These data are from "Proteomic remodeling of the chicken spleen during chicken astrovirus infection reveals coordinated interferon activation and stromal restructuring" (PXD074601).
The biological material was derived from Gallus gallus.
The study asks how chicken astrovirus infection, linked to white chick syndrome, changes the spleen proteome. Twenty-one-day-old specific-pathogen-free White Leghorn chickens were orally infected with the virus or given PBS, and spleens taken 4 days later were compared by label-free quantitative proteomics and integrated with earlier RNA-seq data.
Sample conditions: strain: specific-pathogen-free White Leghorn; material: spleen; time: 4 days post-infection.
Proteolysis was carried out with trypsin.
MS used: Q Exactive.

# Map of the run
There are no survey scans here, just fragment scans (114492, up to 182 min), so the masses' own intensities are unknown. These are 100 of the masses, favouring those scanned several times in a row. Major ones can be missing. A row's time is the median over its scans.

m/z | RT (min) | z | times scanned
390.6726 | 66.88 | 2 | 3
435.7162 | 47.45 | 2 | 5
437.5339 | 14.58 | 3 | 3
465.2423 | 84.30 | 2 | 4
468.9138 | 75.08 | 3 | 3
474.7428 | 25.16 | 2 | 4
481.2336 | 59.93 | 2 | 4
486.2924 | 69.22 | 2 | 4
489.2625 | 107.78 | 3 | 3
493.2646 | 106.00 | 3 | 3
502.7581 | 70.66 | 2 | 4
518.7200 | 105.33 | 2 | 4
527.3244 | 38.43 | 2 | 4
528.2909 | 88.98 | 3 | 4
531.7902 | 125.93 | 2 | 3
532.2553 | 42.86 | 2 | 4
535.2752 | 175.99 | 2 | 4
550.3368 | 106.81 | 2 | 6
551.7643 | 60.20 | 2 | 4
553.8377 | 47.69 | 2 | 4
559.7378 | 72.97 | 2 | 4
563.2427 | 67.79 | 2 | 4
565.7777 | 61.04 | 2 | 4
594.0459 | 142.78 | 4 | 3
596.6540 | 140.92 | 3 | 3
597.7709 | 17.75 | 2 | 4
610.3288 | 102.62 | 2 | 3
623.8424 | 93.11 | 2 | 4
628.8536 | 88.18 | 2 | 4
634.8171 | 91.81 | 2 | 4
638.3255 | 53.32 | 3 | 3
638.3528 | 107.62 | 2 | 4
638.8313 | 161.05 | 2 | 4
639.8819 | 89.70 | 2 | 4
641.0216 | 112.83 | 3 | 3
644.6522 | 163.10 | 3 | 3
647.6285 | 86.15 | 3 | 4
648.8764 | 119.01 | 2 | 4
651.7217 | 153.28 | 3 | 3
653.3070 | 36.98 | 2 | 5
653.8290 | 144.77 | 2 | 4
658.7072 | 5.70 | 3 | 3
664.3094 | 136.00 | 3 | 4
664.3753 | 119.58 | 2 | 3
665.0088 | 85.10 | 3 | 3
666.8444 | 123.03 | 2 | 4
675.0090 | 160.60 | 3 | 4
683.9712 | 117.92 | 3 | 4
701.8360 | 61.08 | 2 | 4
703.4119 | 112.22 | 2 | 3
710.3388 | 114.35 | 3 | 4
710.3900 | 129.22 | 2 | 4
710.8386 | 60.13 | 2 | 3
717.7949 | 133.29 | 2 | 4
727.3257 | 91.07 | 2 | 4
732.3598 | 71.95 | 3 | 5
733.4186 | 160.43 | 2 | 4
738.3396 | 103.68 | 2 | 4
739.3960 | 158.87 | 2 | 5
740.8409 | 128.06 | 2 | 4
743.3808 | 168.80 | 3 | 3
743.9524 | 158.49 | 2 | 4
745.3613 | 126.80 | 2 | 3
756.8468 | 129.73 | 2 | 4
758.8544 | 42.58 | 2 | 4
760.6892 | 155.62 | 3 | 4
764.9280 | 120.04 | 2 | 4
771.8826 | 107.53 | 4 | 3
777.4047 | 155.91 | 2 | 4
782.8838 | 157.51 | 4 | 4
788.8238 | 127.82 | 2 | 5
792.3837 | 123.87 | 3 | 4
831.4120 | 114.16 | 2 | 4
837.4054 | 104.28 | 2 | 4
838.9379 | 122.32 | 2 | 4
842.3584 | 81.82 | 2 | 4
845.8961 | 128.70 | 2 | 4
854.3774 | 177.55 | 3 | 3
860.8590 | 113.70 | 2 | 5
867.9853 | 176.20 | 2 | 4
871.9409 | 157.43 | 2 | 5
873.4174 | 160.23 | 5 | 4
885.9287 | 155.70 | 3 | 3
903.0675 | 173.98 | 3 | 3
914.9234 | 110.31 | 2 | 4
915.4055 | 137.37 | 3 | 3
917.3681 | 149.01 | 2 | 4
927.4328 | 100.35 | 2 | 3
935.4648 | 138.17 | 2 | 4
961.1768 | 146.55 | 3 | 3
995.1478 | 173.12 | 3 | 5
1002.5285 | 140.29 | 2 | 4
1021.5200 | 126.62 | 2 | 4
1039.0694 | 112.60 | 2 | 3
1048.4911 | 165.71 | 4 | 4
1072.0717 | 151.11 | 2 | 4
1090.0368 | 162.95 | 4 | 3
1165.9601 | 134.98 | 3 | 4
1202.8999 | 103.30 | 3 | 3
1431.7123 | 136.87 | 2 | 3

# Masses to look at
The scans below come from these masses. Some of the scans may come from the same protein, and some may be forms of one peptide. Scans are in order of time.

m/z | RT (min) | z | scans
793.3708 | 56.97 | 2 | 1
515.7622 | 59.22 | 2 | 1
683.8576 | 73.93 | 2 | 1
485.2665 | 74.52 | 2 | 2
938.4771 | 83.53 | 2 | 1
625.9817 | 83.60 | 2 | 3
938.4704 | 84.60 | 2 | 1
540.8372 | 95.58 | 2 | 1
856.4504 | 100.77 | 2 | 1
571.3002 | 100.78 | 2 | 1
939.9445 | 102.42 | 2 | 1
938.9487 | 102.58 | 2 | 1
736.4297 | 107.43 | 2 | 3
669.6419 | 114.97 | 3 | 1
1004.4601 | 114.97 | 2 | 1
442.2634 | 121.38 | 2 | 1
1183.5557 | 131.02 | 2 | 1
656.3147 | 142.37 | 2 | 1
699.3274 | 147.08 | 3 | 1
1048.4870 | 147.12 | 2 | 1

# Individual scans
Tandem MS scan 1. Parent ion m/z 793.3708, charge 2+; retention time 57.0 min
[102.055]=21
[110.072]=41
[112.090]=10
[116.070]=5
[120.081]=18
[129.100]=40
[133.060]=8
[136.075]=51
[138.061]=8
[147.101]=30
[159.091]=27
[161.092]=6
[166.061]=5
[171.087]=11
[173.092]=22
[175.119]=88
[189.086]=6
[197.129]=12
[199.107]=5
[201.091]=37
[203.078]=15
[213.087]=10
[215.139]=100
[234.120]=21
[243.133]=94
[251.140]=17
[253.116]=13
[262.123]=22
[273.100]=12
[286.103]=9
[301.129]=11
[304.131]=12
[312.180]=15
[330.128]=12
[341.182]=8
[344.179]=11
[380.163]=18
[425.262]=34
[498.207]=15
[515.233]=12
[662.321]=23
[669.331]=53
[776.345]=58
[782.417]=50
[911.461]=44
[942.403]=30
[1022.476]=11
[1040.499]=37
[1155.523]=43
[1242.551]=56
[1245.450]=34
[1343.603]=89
Peak labels: a2+ 215.139 | b2+ 243.133 | y11+ 1343.603 | y1+ 175.119 | y10+ 1242.551 | y5+ 669.331 | y6+ 782.417 | y7+ 911.461 | y9+ 1155.523 | imm H 110.072 | y8+ 1040.499 | y3+ 425.262 | imm E 102.055 | y2+ 312.180 | y8-H2O+ 1022.476 | b3+ 344.179 | int(TS-CO) 161.092 | int(TS) 189.086
Sequences that fit:
#1 IETSDEEIEDLHR (99%)
From: Epoxide hydrolase 1 (EPHX1L, E1C7F4)

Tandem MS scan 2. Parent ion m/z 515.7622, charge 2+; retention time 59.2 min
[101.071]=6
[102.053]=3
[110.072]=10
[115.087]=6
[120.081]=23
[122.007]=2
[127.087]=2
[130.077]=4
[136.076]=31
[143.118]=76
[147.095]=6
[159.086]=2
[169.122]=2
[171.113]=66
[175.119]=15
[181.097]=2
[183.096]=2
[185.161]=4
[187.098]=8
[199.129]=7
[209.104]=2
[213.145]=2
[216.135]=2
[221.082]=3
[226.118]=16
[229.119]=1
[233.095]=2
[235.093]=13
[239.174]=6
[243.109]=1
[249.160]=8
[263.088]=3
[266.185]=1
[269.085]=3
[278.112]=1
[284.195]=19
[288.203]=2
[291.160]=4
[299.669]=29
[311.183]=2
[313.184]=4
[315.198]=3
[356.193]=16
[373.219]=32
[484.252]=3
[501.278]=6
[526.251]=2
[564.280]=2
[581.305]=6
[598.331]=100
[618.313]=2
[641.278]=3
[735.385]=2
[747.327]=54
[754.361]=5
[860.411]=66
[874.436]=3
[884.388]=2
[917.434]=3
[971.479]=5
Peak labels: y5+ 598.331 | a2+ 143.118 | b2+ 171.113 | y7+ 860.411 | y6+ 747.327 | y3+ 373.219 | y5++ 299.669 | b3+ 284.195 | int(PQ) 226.118 | y3-NH3+ 356.193 | y1+ 175.119 | int(LC(+45.99)-CO) 235.093 | imm Q 101.071 | y4+ 501.278 | y5-NH3+ 581.305 | int(LC(+45.99)) 263.088 | y4-NH3+ 484.252 | b6-NH3+ 641.278 | b3-H2O+ 266.185
Sequences that fit:
#1 AVLC(+45.99)PQPTR (99%)
From: a variant or close relative of small monomeric GTPase (RAC1, A0A8V0Z8U4)

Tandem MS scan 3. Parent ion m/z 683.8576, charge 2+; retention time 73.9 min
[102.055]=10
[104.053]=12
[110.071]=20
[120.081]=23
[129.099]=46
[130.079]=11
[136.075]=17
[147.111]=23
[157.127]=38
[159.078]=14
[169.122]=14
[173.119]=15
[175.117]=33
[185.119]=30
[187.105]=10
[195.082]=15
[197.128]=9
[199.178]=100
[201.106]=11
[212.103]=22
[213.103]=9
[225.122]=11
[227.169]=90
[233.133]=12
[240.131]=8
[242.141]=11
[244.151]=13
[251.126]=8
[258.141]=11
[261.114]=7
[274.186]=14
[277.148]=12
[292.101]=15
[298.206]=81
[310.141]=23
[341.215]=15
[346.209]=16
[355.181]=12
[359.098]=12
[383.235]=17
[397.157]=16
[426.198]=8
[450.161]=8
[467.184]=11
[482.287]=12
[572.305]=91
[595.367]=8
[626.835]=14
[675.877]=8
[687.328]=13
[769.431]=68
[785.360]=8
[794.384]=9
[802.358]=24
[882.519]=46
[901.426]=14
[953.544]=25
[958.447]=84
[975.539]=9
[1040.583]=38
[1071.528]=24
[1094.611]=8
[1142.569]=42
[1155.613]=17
Peak labels: y7+ 769.431 | y8+ 882.519 | y10+ 1040.583 | y1+ 175.117 | y9+ 953.544 | b2+ 212.103 | imm H 110.071 | y11+ 1155.613 | y12++ 626.835 | y4+ 482.287 | b5-H2O+ 467.184 | y5+ 595.367
Sequences that fit:
#1 NPDSALSSIVHAR (99%)
From: Methylosome protein WDR77 (RCJMB04_6k8, Q5ZLD5)

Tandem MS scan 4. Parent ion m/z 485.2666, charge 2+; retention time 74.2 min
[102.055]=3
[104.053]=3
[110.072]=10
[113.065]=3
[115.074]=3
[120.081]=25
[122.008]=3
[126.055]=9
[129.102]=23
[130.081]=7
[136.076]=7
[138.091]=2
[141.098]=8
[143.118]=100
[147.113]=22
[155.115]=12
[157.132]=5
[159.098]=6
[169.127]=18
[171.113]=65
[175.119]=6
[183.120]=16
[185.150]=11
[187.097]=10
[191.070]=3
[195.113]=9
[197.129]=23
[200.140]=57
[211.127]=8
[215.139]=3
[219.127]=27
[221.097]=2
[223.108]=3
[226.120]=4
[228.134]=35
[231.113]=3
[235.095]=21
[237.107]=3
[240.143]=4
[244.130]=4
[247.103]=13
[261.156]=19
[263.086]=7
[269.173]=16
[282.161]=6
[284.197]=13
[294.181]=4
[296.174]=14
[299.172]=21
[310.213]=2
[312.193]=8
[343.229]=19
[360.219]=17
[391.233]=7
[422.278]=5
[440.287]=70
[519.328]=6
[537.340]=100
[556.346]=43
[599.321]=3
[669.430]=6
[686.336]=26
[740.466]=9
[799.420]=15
Peak labels: a2+ 143.118 | y5+ 537.340 | y4+ 440.287 | b2+ 171.113 | y6+ 686.336 | y1-H2O+ 129.102 | int(PV) 197.129 | y1+ 147.113 | int(LC(+45.99)-CO) 235.095 | y5++ 269.173 | y7+ 799.420 | b3+ 284.197 | int(PP) 195.113 | int(PPPV) 391.233 | int(LC(+45.99)) 263.086 | y4-H2O+ 422.278 | int(PPV) 294.181
Sequences that fit:
#1 AVLC(+45.99)PPPVK (99%)
From: small monomeric GTPase (RAC1, A0A8V0Z8U4)

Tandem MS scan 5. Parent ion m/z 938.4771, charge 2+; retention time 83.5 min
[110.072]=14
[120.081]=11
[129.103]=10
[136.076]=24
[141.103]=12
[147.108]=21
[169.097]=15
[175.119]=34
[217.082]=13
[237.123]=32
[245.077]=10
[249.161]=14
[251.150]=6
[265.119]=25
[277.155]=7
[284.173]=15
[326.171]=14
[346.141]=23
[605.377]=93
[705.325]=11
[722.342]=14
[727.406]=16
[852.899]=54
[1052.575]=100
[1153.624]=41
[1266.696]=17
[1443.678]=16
Peak labels: y10+ 1052.575 | y11+ 1153.624 | a2+ 237.123 | b2+ 265.119 | imm Y 136.076 | y12+ 1266.696 | y7+ 727.406 | y2+ 284.173 | imm H 110.072 | int(PID) 326.171 | int(TD) 217.082 | int(DE) 245.077 | y1-H2O+ 129.103
Sequences that fit:
#1 TYTDELTPIDSAVSVHK (90%)
From: NADH dehydrogenase [ubiquinone] iron-sulfur protein 3, mitochondrial (NDUFS3, A0A8V1A222)

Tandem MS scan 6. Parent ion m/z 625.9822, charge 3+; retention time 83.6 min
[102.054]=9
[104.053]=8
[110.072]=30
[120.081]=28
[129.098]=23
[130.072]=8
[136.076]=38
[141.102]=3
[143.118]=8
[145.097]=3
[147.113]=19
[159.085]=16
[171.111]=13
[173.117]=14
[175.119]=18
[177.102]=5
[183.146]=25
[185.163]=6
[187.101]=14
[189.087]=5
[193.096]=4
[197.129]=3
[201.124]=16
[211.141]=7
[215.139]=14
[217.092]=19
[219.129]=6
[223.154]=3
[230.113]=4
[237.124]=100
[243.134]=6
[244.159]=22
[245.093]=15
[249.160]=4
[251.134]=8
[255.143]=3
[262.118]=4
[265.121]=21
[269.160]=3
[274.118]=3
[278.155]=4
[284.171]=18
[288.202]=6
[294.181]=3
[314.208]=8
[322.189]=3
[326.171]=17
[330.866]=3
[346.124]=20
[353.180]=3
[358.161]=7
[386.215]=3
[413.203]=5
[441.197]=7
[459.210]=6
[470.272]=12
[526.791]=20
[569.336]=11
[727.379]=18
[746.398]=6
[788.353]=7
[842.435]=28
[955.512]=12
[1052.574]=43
Same neutral mass as scan 5, at another charge and at about the same time. Recurring here: scan 5's b2+, y2+ and y10+.
Peak labels: a2+ 237.124 | y10+ 1052.574 | imm Y 136.076 | imm H 110.072 | y8+ 842.435 | b2+ 265.121 | int(TDE) 346.124 | y10++ 526.791 | y1+ 147.113 | y2+ 284.171 | int(PID) 326.171 | int(LT) 215.139 | int(AV) 171.111 | y4+ 470.272 | y5+ 569.336 | imm E 102.054 | int(AV-CO) 143.118 | int(DEL) 358.161 | int(TDEL) 459.210 | int(EL) 243.134 | int(PIDS) 413.203 | int(LT-H2O) 197.129
Sequences that fit:
#1 TYTDELTPIDSAVSVHK (99%)
From: NADH dehydrogenase [ubiquinone] iron-sulfur protein 3, mitochondrial (NDUFS3, A0A8V1A222)

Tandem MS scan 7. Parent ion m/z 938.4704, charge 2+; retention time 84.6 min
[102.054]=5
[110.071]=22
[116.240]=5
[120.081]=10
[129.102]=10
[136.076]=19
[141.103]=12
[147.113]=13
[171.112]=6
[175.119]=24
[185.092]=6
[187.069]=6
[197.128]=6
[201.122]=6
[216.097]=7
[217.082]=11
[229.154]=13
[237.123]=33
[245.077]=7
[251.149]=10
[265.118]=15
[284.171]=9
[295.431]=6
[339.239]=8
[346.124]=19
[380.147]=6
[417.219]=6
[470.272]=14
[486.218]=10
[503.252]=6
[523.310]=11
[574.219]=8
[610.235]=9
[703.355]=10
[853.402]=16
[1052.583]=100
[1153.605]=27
Same neutral mass as scan 6, in a different charge state. Recurring here: scan 6's b2+, y1+, y2+ and y4+.
Peak labels: a2+ 237.123 | imm H 110.071 | int(TDE) 346.124 | imm Y 136.076 | b2+ 265.118 | y4+ 470.272 | y1+ 147.113 | int(TD) 217.082 | y1-H2O+ 129.102 | b5+ 610.235 | y2+ 284.171 | int(DE) 245.077 | int(YTD) 380.147 | int(AV) 171.112 | imm E 102.054
Sequences that fit:
#1 TYTDELTPIDSAVSVHK (90%)
From: NADH dehydrogenase [ubiquinone] iron-sulfur protein 3, mitochondrial (NDUFS3, A0A8V1A222)

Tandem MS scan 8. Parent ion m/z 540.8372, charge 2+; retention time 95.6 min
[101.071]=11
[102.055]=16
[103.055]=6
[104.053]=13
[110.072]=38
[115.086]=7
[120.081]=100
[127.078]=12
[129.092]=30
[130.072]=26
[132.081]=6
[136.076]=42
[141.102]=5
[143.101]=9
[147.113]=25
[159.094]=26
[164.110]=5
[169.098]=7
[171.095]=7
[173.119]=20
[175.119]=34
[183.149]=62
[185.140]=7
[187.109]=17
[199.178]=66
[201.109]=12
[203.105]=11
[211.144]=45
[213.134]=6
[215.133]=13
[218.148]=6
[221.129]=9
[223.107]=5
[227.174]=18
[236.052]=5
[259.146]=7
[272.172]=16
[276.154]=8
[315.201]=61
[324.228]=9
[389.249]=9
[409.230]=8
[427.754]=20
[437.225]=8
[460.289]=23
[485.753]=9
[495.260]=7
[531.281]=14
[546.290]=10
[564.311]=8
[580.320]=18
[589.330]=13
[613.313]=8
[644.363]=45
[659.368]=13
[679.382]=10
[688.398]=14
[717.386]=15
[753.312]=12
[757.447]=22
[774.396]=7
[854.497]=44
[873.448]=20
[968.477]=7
Peak labels: a2+ 199.178 | y3+ 315.201 | y6+ 644.363 | y8+ 854.497 | y1+ 147.113 | y7+ 757.447 | y8++ 427.754 | b2+ 227.174 | y5+ 531.281 | b3+ 324.228 | y2+ 218.148
Sequences that fit:
#1 IIPLLTDPAK (99%)
From: Epoxide hydrolase 1 (EPHX1L, E1C7F4)

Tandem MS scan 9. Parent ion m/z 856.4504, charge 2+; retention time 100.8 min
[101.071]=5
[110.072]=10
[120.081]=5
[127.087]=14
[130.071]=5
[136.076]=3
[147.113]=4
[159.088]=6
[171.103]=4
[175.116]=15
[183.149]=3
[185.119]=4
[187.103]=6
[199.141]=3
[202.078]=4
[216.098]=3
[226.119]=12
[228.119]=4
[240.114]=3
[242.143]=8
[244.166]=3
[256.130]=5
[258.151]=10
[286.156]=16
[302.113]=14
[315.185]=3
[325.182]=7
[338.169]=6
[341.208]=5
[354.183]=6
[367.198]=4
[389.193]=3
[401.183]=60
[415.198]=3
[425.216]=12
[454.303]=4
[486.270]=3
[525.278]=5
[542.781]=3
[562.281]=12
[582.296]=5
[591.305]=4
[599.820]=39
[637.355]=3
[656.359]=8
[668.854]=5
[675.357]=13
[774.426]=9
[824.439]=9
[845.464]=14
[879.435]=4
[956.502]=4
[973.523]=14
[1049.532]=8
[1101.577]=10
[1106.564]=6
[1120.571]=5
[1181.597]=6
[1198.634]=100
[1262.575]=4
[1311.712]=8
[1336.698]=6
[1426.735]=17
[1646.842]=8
Peak labels: y10+ 1198.634 | b3+ 401.183 | y10++ 599.820 | y12+ 1426.735 | b2+ 286.156 | y1+ 175.116 | int(WD) 302.113 | y7+ 845.464 | y8+ 973.523 | y5+ 675.357 | int(PQ) 226.119 | y3+ 425.216 | y4+ 562.281 | y9+ 1101.577 | imm H 110.072 | y6+ 774.426 | y11++ 656.359 | y11+ 1311.712 | y10-NH3+ 1181.597 | imm Q 101.071 | y8-NH3+ 956.502 | y10-NH3++ 591.305 | y9-NH3++ 542.781 | int(WDL) 415.198 | imm Y 136.076
Sequences that fit:
#1 VWDLPQQAVLHSYR (99%)
From: Methylosome protein WDR77 (RCJMB04_6k8, Q5ZLD5)

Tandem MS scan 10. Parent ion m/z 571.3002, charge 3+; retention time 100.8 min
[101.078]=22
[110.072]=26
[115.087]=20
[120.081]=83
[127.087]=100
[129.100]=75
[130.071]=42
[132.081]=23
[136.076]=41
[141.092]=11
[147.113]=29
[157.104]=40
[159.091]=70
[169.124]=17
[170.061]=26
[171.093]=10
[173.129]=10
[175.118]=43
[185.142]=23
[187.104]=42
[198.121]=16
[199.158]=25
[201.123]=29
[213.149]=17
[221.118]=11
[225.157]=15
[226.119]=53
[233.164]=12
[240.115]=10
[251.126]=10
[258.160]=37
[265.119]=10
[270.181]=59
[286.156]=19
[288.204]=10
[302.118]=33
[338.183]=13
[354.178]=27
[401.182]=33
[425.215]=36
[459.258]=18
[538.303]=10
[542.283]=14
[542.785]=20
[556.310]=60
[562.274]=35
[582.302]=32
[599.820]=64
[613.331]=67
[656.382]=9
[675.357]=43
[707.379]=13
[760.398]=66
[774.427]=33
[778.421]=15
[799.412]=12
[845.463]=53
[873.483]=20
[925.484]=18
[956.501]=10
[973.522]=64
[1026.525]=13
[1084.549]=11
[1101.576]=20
Same neutral mass as scan 9, in a different charge state and at about the same time. Recurring here: that scan's y3+, y4+, y5+, y6+, y7+, y8+, y9+ and y10++.
Peak labels: imm W 159.091 | y10++ 599.820 | y8+ 973.522 | y7+ 845.463 | y5+ 675.357 | y1+ 175.118 | imm Y 136.076 | a2+ 258.160 | y3+ 425.215 | y4+ 562.274 | b3+ 401.182 | y6+ 774.427 | int(PQQ) 354.178 | imm H 110.072 | y9-NH3++ 542.785 | y9+ 1101.576 | b2+ 286.156 | y9-H2O++ 542.283 | y2+ 338.183 | y9-NH3+ 1084.549 | y8-NH3+ 956.501
Sequences that fit:
#1 VWDLPQQAVLHSYR (99%)
From: Methylosome protein WDR77 (RCJMB04_6k8, Q5ZLD5)
Apparently also in the isolation window: GVLLFGPPGTGK/2 at m/z 571.83, with y1+ 147.113 | b3+ 270.181 | y5+ 459.258 | y6+ 556.310 | y7+ 613.331 | y8+ 760.398 | y9+ 873.483

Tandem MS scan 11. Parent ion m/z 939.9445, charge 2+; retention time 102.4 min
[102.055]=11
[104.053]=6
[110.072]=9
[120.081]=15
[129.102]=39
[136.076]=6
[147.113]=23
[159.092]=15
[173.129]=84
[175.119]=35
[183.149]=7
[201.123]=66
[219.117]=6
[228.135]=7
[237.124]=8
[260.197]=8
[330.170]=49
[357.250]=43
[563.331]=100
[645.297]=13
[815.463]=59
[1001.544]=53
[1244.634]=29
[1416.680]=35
Peak labels: a2+ 173.129 | b2+ 201.123 | y8+ 815.463 | y9+ 1001.544 | b3+ 330.170 | y3+ 357.250 | y1-H2O+ 129.102 | y13+ 1416.680 | y11+ 1244.634 | y1+ 147.113 | imm W 159.092 | imm E 102.055 | y2+ 260.197 | imm M 104.053
Sequences that fit:
#1 SIEMGDGWWGSGEKPLK isolated at M+2 (90%)
From: Epoxide hydrolase 1 (EPHX1L, E1C7F4)

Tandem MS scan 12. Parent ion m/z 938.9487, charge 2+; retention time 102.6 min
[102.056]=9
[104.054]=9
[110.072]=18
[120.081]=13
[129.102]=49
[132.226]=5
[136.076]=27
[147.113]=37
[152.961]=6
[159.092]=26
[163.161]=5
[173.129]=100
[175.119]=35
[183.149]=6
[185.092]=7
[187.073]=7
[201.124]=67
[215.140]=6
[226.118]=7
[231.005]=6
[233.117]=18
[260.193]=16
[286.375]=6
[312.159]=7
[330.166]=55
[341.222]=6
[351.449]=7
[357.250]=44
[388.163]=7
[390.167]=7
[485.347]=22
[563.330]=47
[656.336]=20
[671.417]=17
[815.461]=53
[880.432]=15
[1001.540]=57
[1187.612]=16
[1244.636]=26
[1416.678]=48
Peak labels: a2+ 173.129 | b2+ 201.124 | y9+ 1001.540 | b3+ 330.166 | y8+ 815.461 | y1-H2O+ 129.102 | y13+ 1416.678 | y3+ 357.250 | y1+ 147.113 | imm W 159.092 | y11+ 1244.636 | y4+ 485.347 | y6+ 671.417 | y10+ 1187.612 | y2+ 260.193 | imm M 104.054 | imm E 102.056 | b3-H2O+ 312.159 | int(WGSG) 388.163 | int(GE) 187.073
Sequences that fit:
#1 SIEMGDGWWGSGEKPLK (99%)
From: Epoxide hydrolase 1 (EPHX1L, E1C7F4)

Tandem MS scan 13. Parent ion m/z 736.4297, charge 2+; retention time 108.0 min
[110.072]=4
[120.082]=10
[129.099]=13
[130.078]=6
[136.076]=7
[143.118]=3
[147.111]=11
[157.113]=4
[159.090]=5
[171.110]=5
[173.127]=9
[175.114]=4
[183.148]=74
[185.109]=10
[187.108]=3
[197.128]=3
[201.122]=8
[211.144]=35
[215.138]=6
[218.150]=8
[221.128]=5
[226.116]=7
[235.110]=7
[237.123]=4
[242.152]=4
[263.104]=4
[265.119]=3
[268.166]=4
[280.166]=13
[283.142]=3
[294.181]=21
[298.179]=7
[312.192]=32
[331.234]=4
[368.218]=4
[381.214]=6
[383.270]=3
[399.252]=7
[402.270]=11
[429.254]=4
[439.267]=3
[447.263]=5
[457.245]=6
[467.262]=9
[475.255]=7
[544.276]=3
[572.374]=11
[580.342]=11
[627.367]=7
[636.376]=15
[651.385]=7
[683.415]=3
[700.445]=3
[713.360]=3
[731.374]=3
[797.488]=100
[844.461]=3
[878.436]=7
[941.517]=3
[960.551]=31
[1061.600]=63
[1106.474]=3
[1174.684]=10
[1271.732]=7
Peak labels: y8+ 797.488 | int(PI-CO) 183.148 | y10+ 1061.600 | int(PI) 211.144 | int(PIT) 312.192 | y9+ 960.551 | int(PIT-H2O) 294.181 | y12++ 636.376 | b3-H2O+ 280.166 | y1+ 147.111 | int(PQGLAL) 580.342 | y4+ 402.270 | y6+ 572.374 | y11+ 1174.684 | a2+ 173.127 | int(PQGLA) 467.262 | y2+ 218.150 | b2+ 201.122 | y12-H2O++ 627.367 | int(PITY) 475.255 | y8++ 399.252 | y12+ 1271.732 | int(PQ) 226.116 | imm Y 136.076 | b3+ 298.179 | int(IT) 215.138 | y3+ 331.234 | int(GLA) 242.152 | int(TY-CO) 237.123 | int(PQG) 283.142 | y7+ 700.445 | int(TY) 265.119 | int(IT-H2O) 197.128 | y7-NH3+ 683.415
Sequences that fit:
#1 LSPITYPQGLALAK (99%)
From: a variant or close relative of small monomeric GTPase (RAC1, A0A8V0Z8U4)

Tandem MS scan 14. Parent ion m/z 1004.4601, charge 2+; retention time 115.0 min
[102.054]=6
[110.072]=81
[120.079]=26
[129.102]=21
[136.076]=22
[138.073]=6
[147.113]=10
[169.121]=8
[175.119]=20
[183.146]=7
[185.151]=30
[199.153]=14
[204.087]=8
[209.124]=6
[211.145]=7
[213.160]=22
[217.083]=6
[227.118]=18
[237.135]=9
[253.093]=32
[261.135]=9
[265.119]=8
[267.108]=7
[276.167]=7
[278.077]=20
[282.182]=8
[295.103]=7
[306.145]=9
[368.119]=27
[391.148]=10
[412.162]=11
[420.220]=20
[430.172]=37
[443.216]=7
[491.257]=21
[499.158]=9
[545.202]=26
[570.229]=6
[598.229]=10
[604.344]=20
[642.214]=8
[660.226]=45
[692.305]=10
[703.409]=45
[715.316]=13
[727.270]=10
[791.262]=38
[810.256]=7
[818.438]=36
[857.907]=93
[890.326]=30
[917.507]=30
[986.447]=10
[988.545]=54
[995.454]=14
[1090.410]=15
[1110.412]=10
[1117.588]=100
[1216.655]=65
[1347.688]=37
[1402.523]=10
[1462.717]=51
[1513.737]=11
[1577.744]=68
Peak labels: y11+ 1117.588 | y16++ 857.907 | imm H 110.072 | y15+ 1577.744 | y12+ 1216.655 | y10+ 988.545 | y14+ 1462.717 | b5+ 660.226 | y7+ 703.409 | b6+ 791.262 | y13+ 1347.688 | b3+ 430.172 | y8+ 818.438 | int(HD) 253.093 | y9+ 917.507 | b7+ 890.326 | int(HDD) 368.119 | b4+ 545.202 | int(VL) 213.160 | imm Y 136.076 | y5+ 491.257 | y1+ 175.119 | y6+ 604.344 | y4+ 420.220 | b9+ 1090.410 | parent-NH3++ 995.454 | b3-H2O+ 412.162 | int(HDDM) 499.158 | b5-H2O+ 642.214 | a2+ 265.119 | int(EH) 267.108 | y2+ 276.167 | imm E 102.054
Sequences that fit:
#1 YEHDDMVEAVDVLAGSTR isolated at M+1 (99%)
From: Methylosome protein WDR77 (RCJMB04_6k8, Q5ZLD5)

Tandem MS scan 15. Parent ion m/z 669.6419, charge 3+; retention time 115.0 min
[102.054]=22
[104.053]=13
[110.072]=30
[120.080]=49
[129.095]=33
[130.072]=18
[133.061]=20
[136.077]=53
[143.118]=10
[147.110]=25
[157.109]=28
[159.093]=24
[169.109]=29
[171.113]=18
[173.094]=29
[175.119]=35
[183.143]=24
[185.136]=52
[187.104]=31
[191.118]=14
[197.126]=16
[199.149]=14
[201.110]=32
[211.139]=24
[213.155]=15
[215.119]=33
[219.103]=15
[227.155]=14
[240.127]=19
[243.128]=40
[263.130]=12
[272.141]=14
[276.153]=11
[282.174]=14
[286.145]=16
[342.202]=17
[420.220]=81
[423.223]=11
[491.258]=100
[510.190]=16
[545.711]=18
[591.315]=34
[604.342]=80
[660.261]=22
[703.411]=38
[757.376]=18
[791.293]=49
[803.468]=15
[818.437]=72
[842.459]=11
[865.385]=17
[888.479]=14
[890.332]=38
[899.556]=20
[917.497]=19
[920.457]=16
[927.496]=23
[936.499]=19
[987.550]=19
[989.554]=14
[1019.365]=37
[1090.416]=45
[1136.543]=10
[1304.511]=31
Peak labels: y5+ 491.258 | y4+ 420.220 | y6+ 604.342 | y8+ 818.437 | imm Y 136.077 | b9+ 1090.416 | y7+ 703.411 | b7+ 890.332 | y1+ 175.119 | b11+ 1304.511 | imm H 110.072 | y1-H2O+ 157.109 | imm E 102.054 | y9+ 917.497 | int(AV) 171.113 | b9++ 545.711 | y2-NH3++ 130.072 | b8++ 510.190 | imm M 104.053 | int(AV-CO) 143.118
Sequences that fit:
#1 YEHDDMVEAVDVLAGSTR (99%)
From: Methylosome protein WDR77 (RCJMB04_6k8, Q5ZLD5)

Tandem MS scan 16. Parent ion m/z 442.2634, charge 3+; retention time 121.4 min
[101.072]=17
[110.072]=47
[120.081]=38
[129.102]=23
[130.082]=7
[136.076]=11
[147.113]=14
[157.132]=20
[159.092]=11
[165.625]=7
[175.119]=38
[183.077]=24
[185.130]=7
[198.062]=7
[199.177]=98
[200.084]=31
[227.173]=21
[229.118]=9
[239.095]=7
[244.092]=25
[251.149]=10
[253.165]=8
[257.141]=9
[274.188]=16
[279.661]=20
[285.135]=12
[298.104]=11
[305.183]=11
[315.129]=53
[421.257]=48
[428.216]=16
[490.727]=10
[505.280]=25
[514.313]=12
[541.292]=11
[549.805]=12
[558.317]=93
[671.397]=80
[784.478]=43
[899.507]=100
Peak labels: y7+ 899.507 | a2+ 199.177 | y4+ 558.317 | y5+ 671.397 | int(AQD) 315.129 | y3+ 421.257 | imm H 110.072 | y6+ 784.478 | y1+ 175.119 | imm F 120.081 | int(QD) 244.092 | y8-H2O++ 505.280 | b2+ 227.173 | int(LA-CO) 157.132 | y4++ 279.661 | imm Q 101.072 | int(LAQD) 428.216 | y2+ 274.188 | int(HF) 285.135 | y9++ 549.805 | b5+ 541.292 | int(IH) 251.149 | int(DI) 229.118 | int(HF-CO) 257.141 | int(LA) 185.130
Sequences that fit:
#1 LLAQDIIHFVR (99%)
From: Epoxide hydrolase 1 (EPHX1L, E1C7F4)

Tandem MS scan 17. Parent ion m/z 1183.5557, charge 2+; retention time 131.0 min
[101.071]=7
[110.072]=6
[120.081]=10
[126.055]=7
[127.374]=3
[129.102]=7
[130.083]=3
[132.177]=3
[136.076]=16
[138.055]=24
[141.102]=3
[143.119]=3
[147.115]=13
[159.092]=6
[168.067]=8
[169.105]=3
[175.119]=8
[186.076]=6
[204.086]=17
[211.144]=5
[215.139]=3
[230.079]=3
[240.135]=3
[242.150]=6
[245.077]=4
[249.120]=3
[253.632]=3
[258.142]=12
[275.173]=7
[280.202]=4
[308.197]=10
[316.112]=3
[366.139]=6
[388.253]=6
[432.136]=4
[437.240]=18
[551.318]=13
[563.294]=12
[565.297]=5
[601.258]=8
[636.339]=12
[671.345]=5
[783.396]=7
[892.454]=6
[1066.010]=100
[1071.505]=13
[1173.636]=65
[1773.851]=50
Peak labels: y19++ 1066.010 | int(PPLE) 437.240 | imm Y 136.076 | y9+ 1071.505 | y1+ 147.115 | y4+ 551.318 | y2-NH3+ 258.142 | imm F 120.081 | int(PPL) 308.197 | y2+ 275.173 | imm Q 101.071 | y1-H2O+ 129.102 | y3+ 388.253 | b6+ 671.345 | int(PPLEGA) 565.297
Sequences that fit:
#1 YAPPLEGAAFNYGFNSDYLQK isolated at M+1 (90%)
From: Epoxide hydrolase 1 (EPHX1L, E1C7F4)

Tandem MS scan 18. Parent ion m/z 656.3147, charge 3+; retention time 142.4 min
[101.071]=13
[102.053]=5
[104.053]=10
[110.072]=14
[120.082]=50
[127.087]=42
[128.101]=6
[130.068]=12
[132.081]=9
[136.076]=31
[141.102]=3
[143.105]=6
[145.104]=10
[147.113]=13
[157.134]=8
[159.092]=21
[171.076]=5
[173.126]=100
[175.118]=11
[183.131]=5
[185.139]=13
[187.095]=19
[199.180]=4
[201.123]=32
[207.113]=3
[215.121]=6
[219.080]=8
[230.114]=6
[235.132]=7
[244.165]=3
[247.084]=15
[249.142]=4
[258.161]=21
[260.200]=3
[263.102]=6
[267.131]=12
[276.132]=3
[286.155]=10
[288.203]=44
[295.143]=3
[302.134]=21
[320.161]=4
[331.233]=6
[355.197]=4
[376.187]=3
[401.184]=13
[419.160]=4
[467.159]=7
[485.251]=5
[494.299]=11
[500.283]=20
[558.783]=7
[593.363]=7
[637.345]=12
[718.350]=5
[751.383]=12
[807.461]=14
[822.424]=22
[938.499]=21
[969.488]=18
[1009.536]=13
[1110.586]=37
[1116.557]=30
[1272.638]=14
Peak labels: imm F 120.082 | y2+ 288.203 | imm Y 136.076 | y9+ 1116.557 | y7+ 822.424 | imm W 159.092 | a2+ 258.161 | y4+ 500.283 | y8+ 969.488 | y11+ 1272.638 | imm H 110.072 | b3+ 401.184 | y6+ 751.383 | y5+ 637.345 | y1+ 175.118 | b2+ 286.155 | imm M 104.053 | y9++ 558.783 | int(DMYG) 467.159 | y8++ 485.251 | y12++ 718.350 | int(YGV) 320.161 | int(FF) 295.143
Sequences that fit:
#1 VWDMYGVFFANHPDLR (99%)
From: NADH dehydrogenase [ubiquinone] iron-sulfur protein 3, mitochondrial (NDUFS3, A0A8V1A222)

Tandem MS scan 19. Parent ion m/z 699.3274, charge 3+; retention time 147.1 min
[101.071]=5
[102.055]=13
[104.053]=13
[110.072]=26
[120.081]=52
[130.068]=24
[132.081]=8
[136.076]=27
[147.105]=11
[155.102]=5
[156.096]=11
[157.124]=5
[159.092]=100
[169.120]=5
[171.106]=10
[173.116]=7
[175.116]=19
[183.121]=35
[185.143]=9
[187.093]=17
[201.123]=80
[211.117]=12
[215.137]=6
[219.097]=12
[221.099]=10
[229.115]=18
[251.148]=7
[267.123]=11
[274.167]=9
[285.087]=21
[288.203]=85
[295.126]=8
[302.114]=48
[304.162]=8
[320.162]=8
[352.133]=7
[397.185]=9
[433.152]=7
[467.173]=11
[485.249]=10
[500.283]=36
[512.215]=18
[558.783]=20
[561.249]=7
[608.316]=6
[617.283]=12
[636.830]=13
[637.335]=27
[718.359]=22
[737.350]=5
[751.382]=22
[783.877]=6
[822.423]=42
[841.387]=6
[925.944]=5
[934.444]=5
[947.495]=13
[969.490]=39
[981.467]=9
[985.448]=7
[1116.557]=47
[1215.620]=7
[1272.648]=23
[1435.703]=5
Compared with scan 18, the neutral mass is about 129.04 Da heavier. Recurring here: that scan's y6+, y7+, y8+, y8++, y9+, y9++, y11+ and y12++.
Peak labels: imm W 159.092 | y2+ 288.203 | a2+ 201.123 | imm F 120.081 | int(WD) 302.114 | y9+ 1116.557 | y7+ 822.423 | y8+ 969.490 | y4+ 500.283 | y5+ 637.335 | imm Y 136.076 | imm H 110.072 | y11+ 1272.648 | y12++ 718.359 | y6+ 751.382 | y9++ 558.783 | y1+ 175.116 | b2+ 229.115 | b4-H2O+ 512.215 | imm M 104.053 | a1+ 102.055 | y11++ 636.830 | y8++ 485.249 | b3-H2O+ 397.185 | int(YGV) 320.162 | int(MYG) 352.133 | int(WDM) 433.152 | y10+ 1215.620 | y10++ 608.316 | y14++ 841.387 | y13++ 783.877 | y12+ 1435.703 | y15++ 934.444
Sequences that fit:
#1 EVWDMYGVFFANHPDLR (99%)
From: NADH dehydrogenase [ubiquinone] iron-sulfur protein 3, mitochondrial (NDUFS3, A0A8V1A222)

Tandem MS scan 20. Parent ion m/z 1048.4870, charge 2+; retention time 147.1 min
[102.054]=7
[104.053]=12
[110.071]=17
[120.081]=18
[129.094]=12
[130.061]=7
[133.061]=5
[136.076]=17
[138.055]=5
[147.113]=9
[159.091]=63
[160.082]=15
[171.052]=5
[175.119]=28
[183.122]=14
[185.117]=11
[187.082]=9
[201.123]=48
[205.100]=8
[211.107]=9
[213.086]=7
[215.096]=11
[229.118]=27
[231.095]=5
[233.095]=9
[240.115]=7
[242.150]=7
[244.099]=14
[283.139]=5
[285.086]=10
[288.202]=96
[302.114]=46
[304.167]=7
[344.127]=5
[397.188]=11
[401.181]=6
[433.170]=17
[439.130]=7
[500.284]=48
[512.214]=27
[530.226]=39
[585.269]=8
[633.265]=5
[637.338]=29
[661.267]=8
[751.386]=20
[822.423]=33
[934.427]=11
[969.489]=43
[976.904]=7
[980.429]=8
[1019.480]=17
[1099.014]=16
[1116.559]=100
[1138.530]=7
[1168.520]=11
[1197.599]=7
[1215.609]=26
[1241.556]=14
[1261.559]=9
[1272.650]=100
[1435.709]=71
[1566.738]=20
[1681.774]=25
The same neutral mass as scan 19, at another charge and at about the same time. The peaks in common include scan 19's y6+, y7+, y8+, y9+, y10+, y11+, y12+ and y15++.
Peak labels: y9+ 1116.559 | y11+ 1272.650 | y2+ 288.202 | y12+ 1435.709 | imm W 159.091 | y4+ 500.284 | a2+ 201.123 | int(WD) 302.114 | y8+ 969.489 | b4+ 530.226 | y7+ 822.423 | y5+ 637.338 | y1+ 175.119 | b2+ 229.118 | b4-H2O+ 512.214 | y10+ 1215.609 | y14+ 1681.774 | y13+ 1566.738 | y6+ 751.386 | imm F 120.081 | imm Y 136.076 | imm H 110.071 | imm M 104.053 | b3-H2O+ 397.188 | y15++ 934.427 | b2-H2O+ 211.107 | b8+ 980.429 | b5+ 661.267 | int(GVF) 304.167 | int(PD) 213.086 | a1+ 102.054 | y10-H2O+ 1197.599 | int(VWD) 401.181
Sequences that fit:
#1 EVWDMYGVFFANHPDLR (99%)
From: NADH dehydrogenase [ubiquinone] iron-sulfur protein 3, mitochondrial (NDUFS3, A0A8V1A222)

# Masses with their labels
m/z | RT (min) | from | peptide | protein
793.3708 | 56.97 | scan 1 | IETSDEEIEDLHR | EPHX1L
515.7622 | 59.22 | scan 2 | AVLC(+45.99)PQPTR | a variant or close relative of RAC1
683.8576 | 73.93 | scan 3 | NPDSALSSIVHAR | Methylosome protein WDR77 (Q5ZLD5)
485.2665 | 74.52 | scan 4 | AVLC(+45.99)PPPVK | RAC1
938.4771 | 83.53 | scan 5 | TYTDELTPIDSAVSVHK | NDUFS3
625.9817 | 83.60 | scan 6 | TYTDELTPIDSAVSVHK | NDUFS3
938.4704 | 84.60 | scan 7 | TYTDELTPIDSAVSVHK | NDUFS3
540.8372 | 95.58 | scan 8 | IIPLLTDPAK | EPHX1L
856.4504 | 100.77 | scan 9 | VWDLPQQAVLHSYR | Methylosome protein WDR77 (Q5ZLD5)
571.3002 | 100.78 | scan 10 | VWDLPQQAVLHSYR | Methylosome protein WDR77 (Q5ZLD5)
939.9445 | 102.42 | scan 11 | SIEMGDGWWGSGEKPLK isolated at M+2 | EPHX1L
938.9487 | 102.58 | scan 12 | SIEMGDGWWGSGEKPLK | EPHX1L
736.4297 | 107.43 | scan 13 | LSPITYPQGLALAK | a variant or close relative of RAC1
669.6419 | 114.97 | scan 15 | YEHDDMVEAVDVLAGSTR | Methylosome protein WDR77 (Q5ZLD5)
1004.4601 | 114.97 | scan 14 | YEHDDMVEAVDVLAGSTR isolated at M+1 | Methylosome protein WDR77 (Q5ZLD5)
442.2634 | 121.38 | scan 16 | LLAQDIIHFVR | EPHX1L
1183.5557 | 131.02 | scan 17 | YAPPLEGAAFNYGFNSDYLQK isolated at M+1 | EPHX1L
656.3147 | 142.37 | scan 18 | VWDMYGVFFANHPDLR | NDUFS3
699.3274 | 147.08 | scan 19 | EVWDMYGVFFANHPDLR | NDUFS3
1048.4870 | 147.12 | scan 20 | EVWDMYGVFFANHPDLR | NDUFS3

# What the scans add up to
- Scans 1, 8, 11, 12, 16 and 17: 5 peptides of Epoxide hydrolase 1 (EPHX1L, E1C7F4). These scans cover residues 53-69, 81-93, 100-120, 188-197 and 471-481 of its 486 residues.
- Scans 2, 4 and 13: 3 peptides of small monomeric GTPase (RAC1, A0A8V0Z8U4) or of its close relatives.
- Scans 3, 9, 10, 14 and 15: 3 peptides of Methylosome protein WDR77 (RCJMB04_6k8, Q5ZLD5). These scans cover residues 139-156, 168-181 and 261-273 of its 359 residues.
- Scans 5, 6, 7, 18, 19 and 20: 3 peptides of NADH dehydrogenase [ubiquinone] iron-sulfur protein 3, mitochondrial (NDUFS3, A0A8V1A222). These scans cover residues 166-182 and 190-206 of its 285 residues.